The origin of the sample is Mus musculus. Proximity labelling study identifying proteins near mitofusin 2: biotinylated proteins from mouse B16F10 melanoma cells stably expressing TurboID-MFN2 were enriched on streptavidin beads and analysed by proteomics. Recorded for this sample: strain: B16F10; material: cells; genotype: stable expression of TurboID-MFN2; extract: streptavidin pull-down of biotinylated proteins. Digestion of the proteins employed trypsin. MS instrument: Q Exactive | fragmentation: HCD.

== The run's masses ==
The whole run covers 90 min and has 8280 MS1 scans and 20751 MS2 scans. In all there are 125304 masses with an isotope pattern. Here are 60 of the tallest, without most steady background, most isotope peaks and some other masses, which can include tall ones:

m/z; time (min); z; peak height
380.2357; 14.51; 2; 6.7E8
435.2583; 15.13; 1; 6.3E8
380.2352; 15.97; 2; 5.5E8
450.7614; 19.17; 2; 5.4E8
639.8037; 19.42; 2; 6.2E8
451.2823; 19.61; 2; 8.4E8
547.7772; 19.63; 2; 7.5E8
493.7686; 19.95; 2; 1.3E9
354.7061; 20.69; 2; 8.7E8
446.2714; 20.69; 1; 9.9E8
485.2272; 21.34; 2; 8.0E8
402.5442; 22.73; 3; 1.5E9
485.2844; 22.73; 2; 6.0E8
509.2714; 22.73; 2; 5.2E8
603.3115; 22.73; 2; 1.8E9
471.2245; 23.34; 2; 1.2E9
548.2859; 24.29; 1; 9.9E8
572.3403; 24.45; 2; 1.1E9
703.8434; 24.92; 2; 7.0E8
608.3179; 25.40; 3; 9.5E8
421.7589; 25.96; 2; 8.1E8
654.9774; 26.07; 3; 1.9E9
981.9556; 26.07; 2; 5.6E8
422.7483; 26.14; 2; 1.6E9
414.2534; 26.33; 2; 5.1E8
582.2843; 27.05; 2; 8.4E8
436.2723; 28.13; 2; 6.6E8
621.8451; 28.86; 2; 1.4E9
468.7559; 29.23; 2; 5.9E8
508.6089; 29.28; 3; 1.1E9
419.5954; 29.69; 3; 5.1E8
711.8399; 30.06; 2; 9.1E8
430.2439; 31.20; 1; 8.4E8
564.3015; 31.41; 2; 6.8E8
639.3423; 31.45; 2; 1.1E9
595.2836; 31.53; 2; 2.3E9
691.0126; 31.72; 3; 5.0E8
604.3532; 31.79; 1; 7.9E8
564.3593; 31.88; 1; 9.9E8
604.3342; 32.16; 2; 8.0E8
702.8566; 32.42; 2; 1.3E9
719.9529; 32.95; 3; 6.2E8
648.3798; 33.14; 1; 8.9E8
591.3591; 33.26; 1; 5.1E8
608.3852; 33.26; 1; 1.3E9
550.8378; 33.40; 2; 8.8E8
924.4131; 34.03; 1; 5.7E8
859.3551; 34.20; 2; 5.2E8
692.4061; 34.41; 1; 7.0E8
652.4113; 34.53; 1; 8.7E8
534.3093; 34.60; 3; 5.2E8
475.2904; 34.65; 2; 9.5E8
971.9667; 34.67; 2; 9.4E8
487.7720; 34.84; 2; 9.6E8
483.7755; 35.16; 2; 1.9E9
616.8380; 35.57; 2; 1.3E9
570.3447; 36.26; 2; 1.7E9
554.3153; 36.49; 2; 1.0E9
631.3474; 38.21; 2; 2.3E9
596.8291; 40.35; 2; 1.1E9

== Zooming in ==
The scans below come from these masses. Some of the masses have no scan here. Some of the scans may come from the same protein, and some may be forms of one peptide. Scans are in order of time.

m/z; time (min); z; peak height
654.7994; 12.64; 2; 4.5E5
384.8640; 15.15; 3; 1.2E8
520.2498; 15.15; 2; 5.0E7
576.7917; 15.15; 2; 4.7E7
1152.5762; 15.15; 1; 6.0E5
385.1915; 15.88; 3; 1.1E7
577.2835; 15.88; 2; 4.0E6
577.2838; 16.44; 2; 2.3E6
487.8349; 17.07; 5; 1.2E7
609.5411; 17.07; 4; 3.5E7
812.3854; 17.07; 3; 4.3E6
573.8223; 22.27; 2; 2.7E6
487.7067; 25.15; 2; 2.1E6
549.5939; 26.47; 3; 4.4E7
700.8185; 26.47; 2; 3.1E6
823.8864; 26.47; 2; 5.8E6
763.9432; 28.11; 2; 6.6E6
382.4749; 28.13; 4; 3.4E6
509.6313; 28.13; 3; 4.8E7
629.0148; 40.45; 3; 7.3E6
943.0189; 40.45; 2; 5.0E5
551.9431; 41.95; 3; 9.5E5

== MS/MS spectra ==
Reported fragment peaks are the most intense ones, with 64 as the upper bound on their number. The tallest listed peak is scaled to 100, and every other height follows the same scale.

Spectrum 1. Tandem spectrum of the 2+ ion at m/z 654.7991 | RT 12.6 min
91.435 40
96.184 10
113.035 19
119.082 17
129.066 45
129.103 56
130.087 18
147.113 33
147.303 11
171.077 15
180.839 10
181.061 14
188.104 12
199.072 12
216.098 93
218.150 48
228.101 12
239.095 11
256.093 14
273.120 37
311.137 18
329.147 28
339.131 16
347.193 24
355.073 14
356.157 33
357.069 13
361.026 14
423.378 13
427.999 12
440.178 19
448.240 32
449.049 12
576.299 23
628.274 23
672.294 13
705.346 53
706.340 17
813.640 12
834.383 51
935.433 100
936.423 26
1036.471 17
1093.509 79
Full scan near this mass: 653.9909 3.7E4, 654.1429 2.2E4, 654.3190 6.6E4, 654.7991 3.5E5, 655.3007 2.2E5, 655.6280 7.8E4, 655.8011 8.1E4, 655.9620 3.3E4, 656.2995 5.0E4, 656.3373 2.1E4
Best match: TNGTTEEQTEAK
Estimated confidence: 0.99
Protein: Cell growth-regulating nucleolar protein (Lyar, Q08288)
Identified fragments:
91.435 40 ?
96.184 10 ?
113.035 19 ?
119.082 17 ?
129.066 45 ?
129.103 56 y1-H2O
130.087 18 y1-NH3
147.113 33 y1
147.303 11 ?
171.077 15 ?
180.839 10 ?
181.061 14 ?
188.104 12 a2
199.072 12 b2-NH3
216.098 93 b2
218.150 48 y2
228.101 12 ?
239.095 11 ?
256.093 14 b3-NH3
273.120 37 b3
311.137 18 ?
329.147 28 ?
339.131 16 ?
347.193 24 y3
355.073 14 ?
356.157 33 b4-H2O
357.069 13 ?
361.026 14 ?
423.378 13 ?
427.999 12 ?
440.178 19 ?
448.240 32 y4
449.049 12 ?
576.299 23 y5
628.274 23 ?
672.294 13 ?
705.346 53 y6
706.340 17 ?
813.640 12 ?
834.383 51 y7
935.433 100 y8
936.423 26 ?
1036.471 17 y9
1093.509 79 y10

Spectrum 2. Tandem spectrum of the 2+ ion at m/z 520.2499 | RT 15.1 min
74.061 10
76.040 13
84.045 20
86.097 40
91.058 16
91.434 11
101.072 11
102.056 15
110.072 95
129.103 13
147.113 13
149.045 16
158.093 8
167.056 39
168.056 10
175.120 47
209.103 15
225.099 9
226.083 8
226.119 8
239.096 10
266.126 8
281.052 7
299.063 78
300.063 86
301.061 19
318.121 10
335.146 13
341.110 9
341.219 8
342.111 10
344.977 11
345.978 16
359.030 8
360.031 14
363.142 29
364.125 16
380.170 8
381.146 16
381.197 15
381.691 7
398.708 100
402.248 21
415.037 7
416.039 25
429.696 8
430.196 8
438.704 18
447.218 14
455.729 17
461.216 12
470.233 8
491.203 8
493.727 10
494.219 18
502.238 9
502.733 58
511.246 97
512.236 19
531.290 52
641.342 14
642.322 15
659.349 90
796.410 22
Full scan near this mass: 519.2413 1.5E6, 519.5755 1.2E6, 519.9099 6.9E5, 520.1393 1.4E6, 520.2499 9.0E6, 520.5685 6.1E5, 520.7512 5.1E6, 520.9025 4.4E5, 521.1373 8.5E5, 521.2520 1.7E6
Best match: ENHQENLR
Estimated confidence: 0.99
Protein: Cell growth-regulating nucleolar protein (Lyar, Q08288)
Identified fragments:
74.061 10 ?
76.040 13 ?
84.045 20 Imm-E-H2O
86.097 40 Imm-L/I
91.058 16 ?
91.434 11 ?
101.072 11 Imm-Q
102.056 15 a1
110.072 95 Imm-H
129.103 13 ?
147.113 13 ?
149.045 16 ?
158.093 8 y1-NH3
167.056 39 ?
168.056 10 ?
175.120 47 y1
209.103 15 ?
225.099 9 ?
226.083 8 b2-H2O
226.119 8 ?
239.096 10 ?
266.126 8 int. HQ
281.052 7 ?
299.063 78 ?
300.063 86 ?
301.061 19 ?
318.121 10 ?
335.146 13 ?
341.110 9 ?
341.219 8 ?
342.111 10 ?
344.977 11 ?
345.978 16 ?
359.030 8 ?
360.031 14 ?
363.142 29 b3-H2O
364.125 16 b3-NH3
380.170 8 int. NHQ
381.146 16 ?
381.197 15 ?
381.691 7 ?
398.708 100 y6++
402.248 21 y3
415.037 7 ?
416.039 25 ?
429.696 8 ?
430.196 8 ?
438.704 18 ?
447.218 14 y7-NH3++
455.729 17 y7++
461.216 12 ?
470.233 8 ?
491.203 8 b4-H2O
493.727 10 ?
494.219 18 ?
502.238 9 ?
502.733 58 ?
511.246 97 parent-H2O++
512.236 19 ?
531.290 52 y4
641.342 14 y5-H2O
642.322 15 y5-NH3
659.349 90 y5
796.410 22 y6

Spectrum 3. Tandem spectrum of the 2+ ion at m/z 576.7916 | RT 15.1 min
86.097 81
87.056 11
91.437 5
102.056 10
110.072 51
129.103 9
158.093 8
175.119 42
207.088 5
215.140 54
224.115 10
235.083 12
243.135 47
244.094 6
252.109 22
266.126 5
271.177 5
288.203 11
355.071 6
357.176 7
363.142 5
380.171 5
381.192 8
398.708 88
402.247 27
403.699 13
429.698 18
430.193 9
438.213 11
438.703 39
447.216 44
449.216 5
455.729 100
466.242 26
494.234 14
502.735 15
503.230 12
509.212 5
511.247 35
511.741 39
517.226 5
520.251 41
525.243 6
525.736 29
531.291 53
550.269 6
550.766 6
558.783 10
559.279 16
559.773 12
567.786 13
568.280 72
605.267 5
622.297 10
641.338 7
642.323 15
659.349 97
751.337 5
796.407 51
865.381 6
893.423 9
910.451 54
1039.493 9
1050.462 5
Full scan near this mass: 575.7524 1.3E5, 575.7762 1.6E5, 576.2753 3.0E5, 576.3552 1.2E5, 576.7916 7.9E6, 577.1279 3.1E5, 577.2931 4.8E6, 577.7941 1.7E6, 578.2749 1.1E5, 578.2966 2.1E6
Relative to scan 2, this peptide measures about 113.08 Da heavier. The two peak together, so the shorter may have broken off the longer in the ion source. Recurring here: scan 2's y1, y3, y4, y5, y6, y6++ and y7++.
Best match: LENHQENLR
Estimated confidence: 0.99
Protein: Cell growth-regulating nucleolar protein (Lyar, Q08288)
Identified fragments:
86.097 81 Imm-L/I
87.056 11 Imm-N
91.437 5 ?
102.056 10 Imm-E
110.072 51 Imm-H
129.103 9 ?
158.093 8 y1-NH3
175.119 42 y1
207.088 5 ?
215.140 54 a2
224.115 10 int. NH-CO
235.083 12 ?
243.135 47 b2
244.094 6 int. EN
252.109 22 int. NH
266.126 5 int. HQ
271.177 5 y2-NH3
288.203 11 y2
355.071 6 ?
357.176 7 b3
363.142 5 ?
380.171 5 int. NHQ
381.192 8 ?
398.708 88 y6++
402.247 27 y3
403.699 13 ?
429.698 18 ?
430.193 9 ?
438.213 11 ?
438.703 39 ?
447.216 44 y7-NH3++
449.216 5 ?
455.729 100 y7++
466.242 26 a4
494.234 14 b4
502.735 15 ?
503.230 12 ?
509.212 5 int. ENHQ
511.247 35 y8-H2O++
511.741 39 y8-NH3++
517.226 5 ?
520.251 41 y8++
525.243 6 ?
525.736 29 ?
531.291 53 y4
550.269 6 ?
550.766 6 ?
558.783 10 ?
559.279 16 ?
559.773 12 ?
567.786 13 parent-H2O++
568.280 72 parent-NH3++
605.267 5 b5-NH3
622.297 10 b5
641.338 7 y5-H2O
642.323 15 y5-NH3
659.349 97 y5
751.337 5 b6
796.407 51 y6
865.381 6 b7
893.423 9 y7-NH3
910.451 54 y7
1039.493 9 y8
1050.462 5 ?

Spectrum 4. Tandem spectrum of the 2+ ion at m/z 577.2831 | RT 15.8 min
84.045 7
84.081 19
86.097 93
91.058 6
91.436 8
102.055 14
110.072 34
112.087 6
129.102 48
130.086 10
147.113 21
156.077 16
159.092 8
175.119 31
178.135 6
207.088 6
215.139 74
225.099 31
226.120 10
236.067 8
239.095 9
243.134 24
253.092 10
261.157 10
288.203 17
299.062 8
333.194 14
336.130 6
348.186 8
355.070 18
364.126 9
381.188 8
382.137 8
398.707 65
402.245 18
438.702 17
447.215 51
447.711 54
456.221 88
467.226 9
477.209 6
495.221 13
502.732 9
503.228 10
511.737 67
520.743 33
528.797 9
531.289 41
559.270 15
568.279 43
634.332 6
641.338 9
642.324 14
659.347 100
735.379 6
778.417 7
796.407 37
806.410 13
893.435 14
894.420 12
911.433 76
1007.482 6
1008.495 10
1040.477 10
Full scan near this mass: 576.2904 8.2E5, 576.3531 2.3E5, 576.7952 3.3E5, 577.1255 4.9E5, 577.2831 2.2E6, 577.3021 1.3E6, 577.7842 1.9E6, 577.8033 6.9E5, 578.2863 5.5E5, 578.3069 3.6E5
Compared with scan 3, the neutral mass is about 0.98 Da heavier. The peaks in common include scan 3's b2, y1, y2, y3, y4, y5, y6 and y6++. Moved by the same mass, divided by the ion's charge: scan 3's b4 to 495.221, y7 to 911.433, y7++ to 456.221, y8 to 1040.477, y8++ to 520.743.
Best match: LEN[Deamidated]HQENLR
Estimated confidence: 0.99
Protein: Cell growth-regulating nucleolar protein (Lyar, Q08288)
Identified fragments:
84.045 7 Imm-E-H2O
84.081 19 ?
86.097 93 Imm-L/I
91.058 6 ?
91.436 8 ?
102.055 14 Imm-E
110.072 34 Imm-H
112.087 6 Imm-R-NH3
129.102 48 ?
130.086 10 ?
147.113 21 ?
156.077 16 ?
159.092 8 ?
175.119 31 y1
178.135 6 ?
207.088 6 ?
215.139 74 a2
225.099 31 int. N[Deamidated]H-CO
226.120 10 ?
236.067 8 ?
239.095 9 ?
243.134 24 b2
253.092 10 int. N[Deamidated]H
261.157 10 ?
288.203 17 y2
299.062 8 ?
333.194 14 ?
336.130 6 ?
348.186 8 ?
355.070 18 ?
364.126 9 int. EN[Deamidated]H-H2O
381.188 8 ?
382.137 8 int. EN[Deamidated]H
398.707 65 y6++
402.245 18 y3
438.702 17 ?
447.215 51 y7-H2O++
447.711 54 y7-NH3++
456.221 88 y7++
467.226 9 a4
477.209 6 b4-H2O
495.221 13 b4
502.732 9 ?
503.228 10 ?
511.737 67 y8-H2O++
520.743 33 y8++
528.797 9 ?
531.289 41 y4
559.270 15 ?
568.279 43 parent-H2O++
634.332 6 ?
641.338 9 y5-H2O
642.324 14 y5-NH3
659.347 100 y5
735.379 6 ?
778.417 7 ?
796.407 37 y6
806.410 13 ?
893.435 14 ?
894.420 12 ?
911.433 76 y7
1007.482 6 ?
1008.495 10 ?
1040.477 10 y8

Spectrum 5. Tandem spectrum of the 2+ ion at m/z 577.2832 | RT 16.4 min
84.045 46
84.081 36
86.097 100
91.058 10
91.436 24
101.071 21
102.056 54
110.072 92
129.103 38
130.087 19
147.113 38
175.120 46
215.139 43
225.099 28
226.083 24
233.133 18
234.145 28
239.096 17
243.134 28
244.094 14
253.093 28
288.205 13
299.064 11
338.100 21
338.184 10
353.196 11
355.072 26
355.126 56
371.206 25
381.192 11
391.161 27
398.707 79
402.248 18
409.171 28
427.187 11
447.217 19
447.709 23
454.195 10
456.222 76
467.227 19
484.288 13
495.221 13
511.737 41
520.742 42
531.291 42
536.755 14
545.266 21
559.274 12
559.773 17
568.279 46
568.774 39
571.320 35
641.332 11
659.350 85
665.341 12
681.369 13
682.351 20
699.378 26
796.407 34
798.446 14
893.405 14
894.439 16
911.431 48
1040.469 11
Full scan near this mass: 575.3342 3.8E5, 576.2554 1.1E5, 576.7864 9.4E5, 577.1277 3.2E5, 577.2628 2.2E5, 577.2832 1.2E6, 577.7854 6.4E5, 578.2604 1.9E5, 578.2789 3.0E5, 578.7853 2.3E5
Same precursor as scan 4. The peaks in common include scan 4's y4, y5, y6, y6++, y7, y7++, y8 and y8++.
Best match: LEN[Deamidated]HQENLR
Estimated confidence: 0.99
Protein: Cell growth-regulating nucleolar protein (Lyar, Q08288)
Identified fragments:
84.045 46 Imm-E-H2O
84.081 36 ?
86.097 100 Imm-L/I
91.058 10 ?
91.436 24 ?
101.071 21 Imm-Q
102.056 54 Imm-E
110.072 92 Imm-H
129.103 38 ?
130.087 19 ?
147.113 38 ?
175.120 46 y1
215.139 43 a2
225.099 28 int. N[Deamidated]H-CO
226.083 24 int. EN-H2O
233.133 18 ?
234.145 28 ?
239.096 17 ?
243.134 28 b2
244.094 14 int. EN
253.093 28 int. N[Deamidated]H
288.205 13 y2
299.064 11 ?
338.100 21 ?
338.184 10 ?
353.196 11 ?
355.072 26 ?
355.126 56 ?
371.206 25 ?
381.192 11 ?
391.161 27 ?
398.707 79 y6++
402.248 18 y3
409.171 28 ?
427.187 11 ?
447.217 19 y7-H2O++
447.709 23 y7-NH3++
454.195 10 ?
456.222 76 y7++
467.227 19 a4
484.288 13 ?
495.221 13 b4
511.737 41 y8-H2O++
520.742 42 y8++
531.291 42 y4
536.755 14 ?
545.266 21 ?
559.274 12 ?
559.773 17 ?
568.279 46 parent-H2O++
568.774 39 parent-NH3++
571.320 35 ?
641.332 11 y5-H2O
659.350 85 y5
665.341 12 ?
681.369 13 ?
682.351 20 ?
699.378 26 ?
796.407 34 y6
798.446 14 ?
893.405 14 ?
894.439 16 ?
911.431 48 y7
1040.469 11 y8

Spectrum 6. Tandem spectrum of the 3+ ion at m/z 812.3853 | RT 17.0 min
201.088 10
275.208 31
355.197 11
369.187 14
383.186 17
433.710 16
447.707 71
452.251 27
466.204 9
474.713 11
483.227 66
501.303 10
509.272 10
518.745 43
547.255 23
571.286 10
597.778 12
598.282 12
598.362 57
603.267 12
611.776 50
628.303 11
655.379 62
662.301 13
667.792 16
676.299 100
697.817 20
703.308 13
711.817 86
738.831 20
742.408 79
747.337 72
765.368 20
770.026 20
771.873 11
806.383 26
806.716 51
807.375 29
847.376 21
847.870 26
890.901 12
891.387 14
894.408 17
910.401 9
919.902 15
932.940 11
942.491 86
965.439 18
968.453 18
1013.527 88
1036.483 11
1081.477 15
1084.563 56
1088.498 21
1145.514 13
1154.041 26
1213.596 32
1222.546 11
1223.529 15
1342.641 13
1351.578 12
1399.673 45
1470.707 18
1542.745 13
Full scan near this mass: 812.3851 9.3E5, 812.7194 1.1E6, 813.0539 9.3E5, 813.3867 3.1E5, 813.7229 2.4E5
Best match: KNQEAGHEAAGEEAAEASGPPEKK
Estimated confidence: 0.99
Protein: Cell growth-regulating nucleolar protein (Lyar, Q08288)
Identified fragments:
201.088 10 int. EA
275.208 31 y2
355.197 11 int. PEK
369.187 14 ?
383.186 17 b7++
433.710 16 ?
447.707 71 b8++
452.251 27 int. PPEK
466.204 9 ?
474.713 11 b9-NH3++
483.227 66 b9++
501.303 10 y4
509.272 10 ?
518.745 43 b10++
547.255 23 b11++
571.286 10 b5
597.778 12 ?
598.282 12 ?
598.362 57 y5
603.267 12 b12-NH3++
611.776 50 b12++
628.303 11 b6
655.379 62 y6
662.301 13 ?
667.792 16 b13-NH3++
676.299 100 b13++
697.817 20 ?
703.308 13 b14-NH3++
711.817 86 b14++
738.831 20 ?
742.408 79 y7
747.337 72 b15++
765.368 20 b7
770.026 20 ?
771.873 11 ?
806.383 26 parent-H2O+++
806.716 51 parent-NH3+++
807.375 29 ?
847.376 21 b17++
847.870 26 b17++ 13C
890.901 12 b18++
891.387 14 ?
894.408 17 b8
910.401 9 b19-H2O++
919.902 15 ?
932.940 11 y19++
942.491 86 y9
965.439 18 b9
968.453 18 y20++
1013.527 88 y10
1036.483 11 b10
1081.477 15 ?
1084.563 56 y11
1088.498 21 y22-NH3++
1145.514 13 y23-NH3++
1154.041 26 y23++
1213.596 32 y12
1222.546 11 b12
1223.529 15 ?
1342.641 13 y13
1351.578 12 b13
1399.673 45 y14
1470.707 18 y15
1542.745 13 ?

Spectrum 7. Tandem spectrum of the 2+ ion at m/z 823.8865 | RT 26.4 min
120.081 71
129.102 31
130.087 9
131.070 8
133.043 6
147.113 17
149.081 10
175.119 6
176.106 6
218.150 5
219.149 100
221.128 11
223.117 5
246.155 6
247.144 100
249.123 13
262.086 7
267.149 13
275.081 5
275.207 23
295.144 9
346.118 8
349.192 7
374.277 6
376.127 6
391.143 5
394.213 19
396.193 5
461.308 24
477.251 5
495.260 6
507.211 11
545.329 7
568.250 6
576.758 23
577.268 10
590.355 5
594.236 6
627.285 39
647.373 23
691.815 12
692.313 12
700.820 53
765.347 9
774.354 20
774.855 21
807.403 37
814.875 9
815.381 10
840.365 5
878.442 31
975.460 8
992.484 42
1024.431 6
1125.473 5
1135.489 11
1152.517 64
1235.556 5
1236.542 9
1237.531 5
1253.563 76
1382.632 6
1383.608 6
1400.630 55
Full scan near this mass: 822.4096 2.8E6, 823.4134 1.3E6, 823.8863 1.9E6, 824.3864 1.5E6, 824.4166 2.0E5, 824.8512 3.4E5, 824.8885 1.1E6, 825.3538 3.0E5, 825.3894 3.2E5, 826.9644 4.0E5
Best match: VFFTC[Carbamidomethyl]NAC[Carbamidomethyl]GESVKK
Estimated confidence: 0.99
Protein: Cell growth-regulating nucleolar protein (Lyar, Q08288)
Identified fragments:
120.081 71 Imm-F
129.102 31 y1-H2O
130.087 9 y1-NH3
131.070 8 ?
133.043 6 Imm-C(cam)
147.113 17 y1
149.081 10 ?
175.119 6 ?
176.106 6 ?
218.150 5 ?
219.149 100 a2
221.128 11 int. FT-CO
223.117 5 ?
246.155 6 ?
247.144 100 b2
249.123 13 int. FT
262.086 7 int. TC[Carbamidomethyl]
267.149 13 int. FF-CO
275.081 5 int. C[Carbamidomethyl]N
275.207 23 y2
295.144 9 int. FF
346.118 8 int. C[Carbamidomethyl]NA
349.192 7 ?
374.277 6 y3
376.127 6 int. TC[Carbamidomethyl]N
391.143 5 ?
394.213 19 b3
396.193 5 int. FFT
461.308 24 y4
477.251 5 b4-H2O
495.260 6 b4
507.211 11 ?
545.329 7 ?
568.250 6 y10-NH3++
576.758 23 y10++
577.268 10 ?
590.355 5 y5
594.236 6 ?
627.285 39 y11++
647.373 23 y6
691.815 12 y12-H2O++
692.313 12 y12-H2O++ 13C
700.820 53 y12++
765.347 9 y13-H2O++
774.354 20 y13++
774.855 21 y13++ 13C
807.403 37 y7
814.875 9 parent-H2O++
815.381 10 parent-NH3++
840.365 5 b7
878.442 31 y8
975.460 8 y9-NH3
992.484 42 y9
1024.431 6 ?
1125.473 5 ?
1135.489 11 y10-NH3
1152.517 64 y10
1235.556 5 y11-H2O
1236.542 9 y11-NH3
1237.531 5 ?
1253.563 76 y11
1382.632 6 y12-H2O
1383.608 6 y12-NH3
1400.630 55 y12

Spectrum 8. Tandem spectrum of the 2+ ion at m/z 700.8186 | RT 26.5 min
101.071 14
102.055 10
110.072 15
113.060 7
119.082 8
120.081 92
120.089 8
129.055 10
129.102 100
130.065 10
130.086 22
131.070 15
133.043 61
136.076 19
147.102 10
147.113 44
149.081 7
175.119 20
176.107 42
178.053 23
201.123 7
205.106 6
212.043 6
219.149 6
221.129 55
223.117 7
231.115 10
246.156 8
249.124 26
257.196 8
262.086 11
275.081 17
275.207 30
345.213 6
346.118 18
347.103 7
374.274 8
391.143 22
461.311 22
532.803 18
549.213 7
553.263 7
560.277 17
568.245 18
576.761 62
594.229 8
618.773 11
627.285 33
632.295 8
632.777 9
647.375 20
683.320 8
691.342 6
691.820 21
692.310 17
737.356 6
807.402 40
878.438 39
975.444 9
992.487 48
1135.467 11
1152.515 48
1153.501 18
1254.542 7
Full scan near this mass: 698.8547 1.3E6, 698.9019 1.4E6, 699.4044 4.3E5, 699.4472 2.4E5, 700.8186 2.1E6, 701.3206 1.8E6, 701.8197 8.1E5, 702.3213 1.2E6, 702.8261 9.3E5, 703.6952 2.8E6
Against scan 7, this peptide measures about 246.14 Da lighter. The two peak together, so the shorter may have broken off the longer in the ion source. Shared peaks include that scan's y4, y6, y7, y8, y9, y10, y10++ and y11++. Moved by the same mass: scan 7's b4 to 249.124 (b2 here), b7 to 594.229 (b5 here).
Best match: FTC[Carbamidomethyl]NAC[Carbamidomethyl]GESVKK
Estimated confidence: 0.99
Protein: Cell growth-regulating nucleolar protein (Lyar, Q08288)
Identified fragments:
101.071 14 ?
102.055 10 Imm-E
110.072 15 ?
113.060 7 ?
119.082 8 ?
120.081 92 Imm-F
120.089 8 ?
129.055 10 ?
129.102 100 y1-H2O
130.065 10 ?
130.086 22 y1-NH3
131.070 15 ?
133.043 61 Imm-C(cam)
136.076 19 ?
147.102 10 ?
147.113 44 y1
149.081 7 ?
175.119 20 ?
176.107 42 ?
178.053 23 ?
201.123 7 ?
205.106 6 ?
212.043 6 ?
219.149 6 ?
221.129 55 a2
223.117 7 ?
231.115 10 b2-H2O
246.156 8 ?
249.124 26 b2
257.196 8 y2-H2O
262.086 11 int. TC[Carbamidomethyl]
275.081 17 int. C[Carbamidomethyl]N
275.207 30 y2
345.213 6 ?
346.118 18 int. C[Carbamidomethyl]NA
347.103 7 int. C[Carbamidomethyl]GE
374.274 8 y3
391.143 22 b3-H2O
461.311 22 y4
532.803 18 ?
549.213 7 ?
553.263 7 ?
560.277 17 ?
568.245 18 y10-NH3++
576.761 62 y10++
594.229 8 b5
618.773 11 b11-H2O++
627.285 33 y11++
632.295 8 ?
632.777 9 ?
647.375 20 y6
683.320 8 ?
691.342 6 ?
691.820 21 parent-H2O++
692.310 17 parent-NH3++
737.356 6 ?
807.402 40 y7
878.438 39 y8
975.444 9 y9-NH3
992.487 48 y9
1135.467 11 y10-NH3
1152.515 48 y10
1153.501 18 ?
1254.542 7 b11

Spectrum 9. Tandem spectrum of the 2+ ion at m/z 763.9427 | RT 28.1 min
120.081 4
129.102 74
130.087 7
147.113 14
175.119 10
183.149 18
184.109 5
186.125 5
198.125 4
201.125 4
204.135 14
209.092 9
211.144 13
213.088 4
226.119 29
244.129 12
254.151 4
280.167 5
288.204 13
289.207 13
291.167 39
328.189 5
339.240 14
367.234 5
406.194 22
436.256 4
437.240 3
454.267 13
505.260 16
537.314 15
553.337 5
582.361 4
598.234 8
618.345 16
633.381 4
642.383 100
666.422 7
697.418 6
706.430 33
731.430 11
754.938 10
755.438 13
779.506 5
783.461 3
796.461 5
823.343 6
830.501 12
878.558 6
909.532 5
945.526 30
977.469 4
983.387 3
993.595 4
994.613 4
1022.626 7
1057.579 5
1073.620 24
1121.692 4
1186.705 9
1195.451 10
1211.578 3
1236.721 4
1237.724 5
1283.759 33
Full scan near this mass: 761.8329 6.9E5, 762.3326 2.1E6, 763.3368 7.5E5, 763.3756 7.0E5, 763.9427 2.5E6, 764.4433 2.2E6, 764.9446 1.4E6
Best match: DKPLKDVIIVDSGK
Estimated confidence: 0.99
Protein: Peptidyl-prolyl cis-trans isomerase B (Ppib, P24369)
Identified fragments:
120.081 4 ?
129.102 74 y1-H2O
130.087 7 y1-NH3
147.113 14 y1
175.119 10 ?
183.149 18 int. PL-CO
184.109 5 ?
186.125 5 y2-H2O
198.125 4 ?
201.125 4 ?
204.135 14 y2
209.092 9 ?
211.144 13 int. PL
213.088 4 ?
226.119 29 b2-H2O
244.129 12 b2
254.151 4 ?
280.167 5 ?
288.204 13 ?
289.207 13 ?
291.167 39 y3
328.189 5 int. DVI
339.240 14 int. KPL
367.234 5 ?
406.194 22 y4
436.256 4 b4-H2O
437.240 3 b4-NH3
454.267 13 b4
505.260 16 y5
537.314 15 y10++
553.337 5 int. PLKDV
582.361 4 b5
598.234 8 ?
618.345 16 y6
633.381 4 y12-H2O++
642.383 100 y12++
666.422 7 int. PLKDVI
697.418 6 y13-H2O++
706.430 33 y13++
731.430 11 y7
754.938 10 parent-H2O++
755.438 13 parent-NH3++
779.506 5 ?
783.461 3 ?
796.461 5 b7
823.343 6 ?
830.501 12 y8
878.558 6 ?
909.532 5 ?
945.526 30 y9
977.469 4 ?
983.387 3 ?
993.595 4 ?
994.613 4 ?
1022.626 7 b9
1057.579 5 ?
1073.620 24 y10
1121.692 4 b10
1186.705 9 y11
1195.451 10 ?
1211.578 3 ?
1236.721 4 b11
1237.724 5 b11 13C
1283.759 33 y12

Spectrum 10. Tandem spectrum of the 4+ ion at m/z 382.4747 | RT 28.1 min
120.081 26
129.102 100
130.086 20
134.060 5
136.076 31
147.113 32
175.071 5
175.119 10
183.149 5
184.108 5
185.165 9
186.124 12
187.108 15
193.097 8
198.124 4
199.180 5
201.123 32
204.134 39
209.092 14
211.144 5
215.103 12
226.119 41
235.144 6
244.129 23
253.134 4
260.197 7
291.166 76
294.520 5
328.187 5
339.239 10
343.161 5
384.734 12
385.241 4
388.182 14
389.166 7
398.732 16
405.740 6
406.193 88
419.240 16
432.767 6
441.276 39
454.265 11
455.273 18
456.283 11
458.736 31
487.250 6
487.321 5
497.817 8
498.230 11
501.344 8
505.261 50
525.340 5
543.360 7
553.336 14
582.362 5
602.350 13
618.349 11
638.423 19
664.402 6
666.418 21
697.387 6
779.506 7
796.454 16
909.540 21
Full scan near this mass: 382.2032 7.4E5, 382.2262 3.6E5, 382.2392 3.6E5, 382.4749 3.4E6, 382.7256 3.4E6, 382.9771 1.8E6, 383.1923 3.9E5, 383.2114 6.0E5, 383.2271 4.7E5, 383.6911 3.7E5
Same neutral mass as scan 9, at another charge and at about the same time. Recurring here: that scan's b5, b7, y1, y2, y3, y4, y5 and y6.
Best match: DKPLKDVIIVDSGK
Estimated confidence: 0.99
Protein: Peptidyl-prolyl cis-trans isomerase B (Ppib, P24369)
Identified fragments:
120.081 26 ?
129.102 100 y1-H2O
130.086 20 y1-NH3
134.060 5 ?
136.076 31 ?
147.113 32 y1
175.071 5 ?
175.119 10 ?
183.149 5 int. PL-CO
184.108 5 ?
185.165 9 ?
186.124 12 y2-H2O
187.108 15 y2-NH3
193.097 8 ?
198.124 4 ?
199.180 5 ?
201.123 32 ?
204.134 39 y2
209.092 14 ?
211.144 5 int. PL
215.103 12 int. DV
226.119 41 b2-H2O
235.144 6 ?
244.129 23 b2
253.134 4 y5++
260.197 7 ?
291.166 76 y3
294.520 5 ?
328.187 5 int. DVI
339.239 10 int. KPL
343.161 5 ?
384.734 12 ?
385.241 4 ?
388.182 14 y4-H2O
389.166 7 y4-NH3
398.732 16 b7++
405.740 6 ?
406.193 88 y4
419.240 16 ?
432.767 6 ?
441.276 39 ?
454.265 11 b4
455.273 18 b8++
456.283 11 int. LKDV
458.736 31 ?
487.250 6 y5-H2O
487.321 5 ?
497.817 8 ?
498.230 11 ?
501.344 8 ?
505.261 50 y5
525.340 5 ?
543.360 7 ?
553.336 14 int. PLKDV
582.362 5 b5
602.350 13 ?
618.349 11 y6
638.423 19 ?
664.402 6 ?
666.418 21 int. PLKDVI
697.387 6 b6
779.506 7 ?
796.454 16 b7
909.540 21 b8

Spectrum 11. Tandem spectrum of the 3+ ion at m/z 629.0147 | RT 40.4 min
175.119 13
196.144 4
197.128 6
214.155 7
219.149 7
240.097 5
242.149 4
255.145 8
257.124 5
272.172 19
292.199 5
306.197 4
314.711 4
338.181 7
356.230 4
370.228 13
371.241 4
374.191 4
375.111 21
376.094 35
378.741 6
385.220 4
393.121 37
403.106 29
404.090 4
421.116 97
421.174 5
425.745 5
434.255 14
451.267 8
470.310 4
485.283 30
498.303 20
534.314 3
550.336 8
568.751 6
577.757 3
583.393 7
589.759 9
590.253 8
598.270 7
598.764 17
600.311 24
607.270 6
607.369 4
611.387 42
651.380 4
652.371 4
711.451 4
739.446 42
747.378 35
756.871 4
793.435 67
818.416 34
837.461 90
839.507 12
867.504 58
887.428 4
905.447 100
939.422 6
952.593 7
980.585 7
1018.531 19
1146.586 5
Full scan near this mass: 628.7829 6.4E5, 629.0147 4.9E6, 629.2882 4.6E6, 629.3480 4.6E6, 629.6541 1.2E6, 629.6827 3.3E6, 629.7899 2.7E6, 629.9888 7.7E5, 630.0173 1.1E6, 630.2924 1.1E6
Best match: VRELLQQISAFDNVPR
Estimated confidence: 0.99
Protein: Cell growth-regulating nucleolar protein (Lyar, Q08288)
Identified fragments:
175.119 13 y1
196.144 4 ?
197.128 6 int. VP
214.155 7 int. LQ-CO
219.149 7 ?
240.097 5 ?
242.149 4 int. LQ
255.145 8 y2-NH3
257.124 5 int. QQ
272.172 19 y2
292.199 5 ?
306.197 4 b5++
314.711 4 ?
338.181 7 ?
356.230 4 ?
370.228 13 b6++
371.241 4 y3
374.191 4 y6++
375.111 21 ?
376.094 35 ?
378.741 6 ?
385.220 4 b3
393.121 37 ?
403.106 29 ?
404.090 4 ?
421.116 97 ?
421.174 5 int. SAFD
425.745 5 b7-NH3++
434.255 14 b7++
451.267 8 ?
470.310 4 a4
485.283 30 y4
498.303 20 b4
534.314 3 b9++
550.336 8 ?
568.751 6 ?
577.757 3 ?
583.393 7 a5
589.759 9 ?
590.253 8 ?
598.270 7 ?
598.764 17 ?
600.311 24 y5
607.270 6 ?
607.369 4 ?
611.387 42 b5
651.380 4 ?
652.371 4 ?
711.451 4 a6
739.446 42 b6
747.378 35 y6
756.871 4 ?
793.435 67 ?
818.416 34 y7
837.461 90 ?
839.507 12 a7
867.504 58 b7
887.428 4 ?
905.447 100 y8
939.422 6 ?
952.593 7 a8
980.585 7 b8
1018.531 19 y9
1146.586 5 y10

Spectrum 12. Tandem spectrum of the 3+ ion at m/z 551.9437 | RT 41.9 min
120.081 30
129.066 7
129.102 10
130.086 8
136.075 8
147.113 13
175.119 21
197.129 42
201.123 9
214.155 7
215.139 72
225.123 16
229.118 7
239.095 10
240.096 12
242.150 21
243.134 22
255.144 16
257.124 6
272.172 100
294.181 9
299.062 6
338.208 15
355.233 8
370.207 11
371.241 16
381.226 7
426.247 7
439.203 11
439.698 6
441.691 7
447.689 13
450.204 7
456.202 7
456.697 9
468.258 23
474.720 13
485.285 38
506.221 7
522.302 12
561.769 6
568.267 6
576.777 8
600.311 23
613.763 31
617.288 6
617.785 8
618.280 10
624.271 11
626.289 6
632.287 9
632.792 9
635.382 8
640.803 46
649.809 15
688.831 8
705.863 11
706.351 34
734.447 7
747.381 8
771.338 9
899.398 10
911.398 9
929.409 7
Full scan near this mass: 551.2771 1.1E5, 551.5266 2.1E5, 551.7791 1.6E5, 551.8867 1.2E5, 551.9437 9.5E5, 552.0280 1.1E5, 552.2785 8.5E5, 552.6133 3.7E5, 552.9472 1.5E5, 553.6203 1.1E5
Against scan 11, this peptide measures about 231.21 Da lighter. The peaks in common include that scan's y1, y2, y3 and y4.
Best match: ELLQQISAFDNVPR with an aluminium ion in place of three protons (+23.958 Da); the site is not settled
Estimated confidence: 0.90
Protein: Cell growth-regulating nucleolar protein (Lyar, Q08288)
Identified fragments:
120.081 30 Imm-F
129.066 7 ?
129.102 10 ?
130.086 8 ?
136.075 8 ?
147.113 13 ?
175.119 21 y1
197.129 42 int. VP
201.123 9 int. IS
214.155 7 int. LQ-CO
215.139 72 a2
225.123 16 b2-H2O
229.118 7 ?
239.095 10 ?
240.096 12 ?
242.150 21 int. LQ
243.134 22 b2
255.144 16 y2-NH3
257.124 6 int. QQ
272.172 100 y2
294.181 9 ?
299.062 6 ?
338.208 15 b3-H2O
355.233 8 int. LLQ
370.207 11 int. LQQ
371.241 16 y3
381.226 7 ?
426.247 7 ?
439.203 11 ?
439.698 6 ?
441.691 7 ?
447.689 13 ?
450.204 7 ?
456.202 7 y8-H2O++
456.697 9 y8-NH3++
468.258 23 y4-NH3
474.720 13 ?
485.285 38 y4
506.221 7 ?
522.302 12 ?
561.769 6 ?
568.267 6 ?
576.777 8 y10-H2O++
600.311 23 ?
613.763 31 ?
617.288 6 ?
617.785 8 ?
618.280 10 ?
624.271 11 y5
626.289 6 ?
632.287 9 ?
632.792 9 ?
635.382 8 ?
640.803 46 y11-H2O++
649.809 15 y11++
688.831 8 ?
705.863 11 ?
706.351 34 y12++
734.447 7 ?
747.381 8 ?
771.338 9 y6
899.398 10 ?
911.398 9 y8-H2O
929.409 7 y8

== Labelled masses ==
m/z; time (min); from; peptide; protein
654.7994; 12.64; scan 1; TNGTTEEQTEAK; Lyar
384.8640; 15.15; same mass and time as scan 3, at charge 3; LENHQENLR; Lyar
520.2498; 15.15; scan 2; ENHQENLR; Lyar
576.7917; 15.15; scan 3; LENHQENLR; Lyar
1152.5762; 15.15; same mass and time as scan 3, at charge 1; LENHQENLR; Lyar
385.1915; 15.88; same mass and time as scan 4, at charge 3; LEN[Deamidated]HQENLR; Lyar
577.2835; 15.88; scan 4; LEN[Deamidated]HQENLR; Lyar
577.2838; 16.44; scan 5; LEN[Deamidated]HQENLR; Lyar
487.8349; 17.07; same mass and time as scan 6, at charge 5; KNQEAGHEAAGEEAAEASGPPEKK; Lyar
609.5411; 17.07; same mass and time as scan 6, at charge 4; KNQEAGHEAAGEEAAEASGPPEKK; Lyar
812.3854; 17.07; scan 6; KNQEAGHEAAGEEAAEASGPPEKK; Lyar
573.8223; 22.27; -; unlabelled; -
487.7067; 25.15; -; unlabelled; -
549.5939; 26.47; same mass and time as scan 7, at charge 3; VFFTC[Carbamidomethyl]NAC[Carbamidomethyl]GESVKK; Lyar
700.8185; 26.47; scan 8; FTC[Carbamidomethyl]NAC[Carbamidomethyl]GESVKK; Lyar
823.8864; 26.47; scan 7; VFFTC[Carbamidomethyl]NAC[Carbamidomethyl]GESVKK; Lyar
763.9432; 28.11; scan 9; DKPLKDVIIVDSGK; Ppib
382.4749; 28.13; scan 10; DKPLKDVIIVDSGK; Ppib
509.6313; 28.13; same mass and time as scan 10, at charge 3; DKPLKDVIIVDSGK; Ppib
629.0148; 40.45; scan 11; VRELLQQISAFDNVPR; Lyar
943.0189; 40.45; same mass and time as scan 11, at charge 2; VRELLQQISAFDNVPR; Lyar
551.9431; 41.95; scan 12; ELLQQISAFDNVPR with an aluminium ion in place of three protons (+23.958 Da) (unlocalised); Lyar

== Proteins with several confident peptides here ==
- Scans 1, 2, 3, 4, 5, 6, 7, 8, 11 and 12: 8 peptides of Cell growth-regulating nucleolar protein (Lyar, Q08288). These scans cover residues 2-15, 94-109, 171-182, 205-213 and 222-245 of its 388 residues.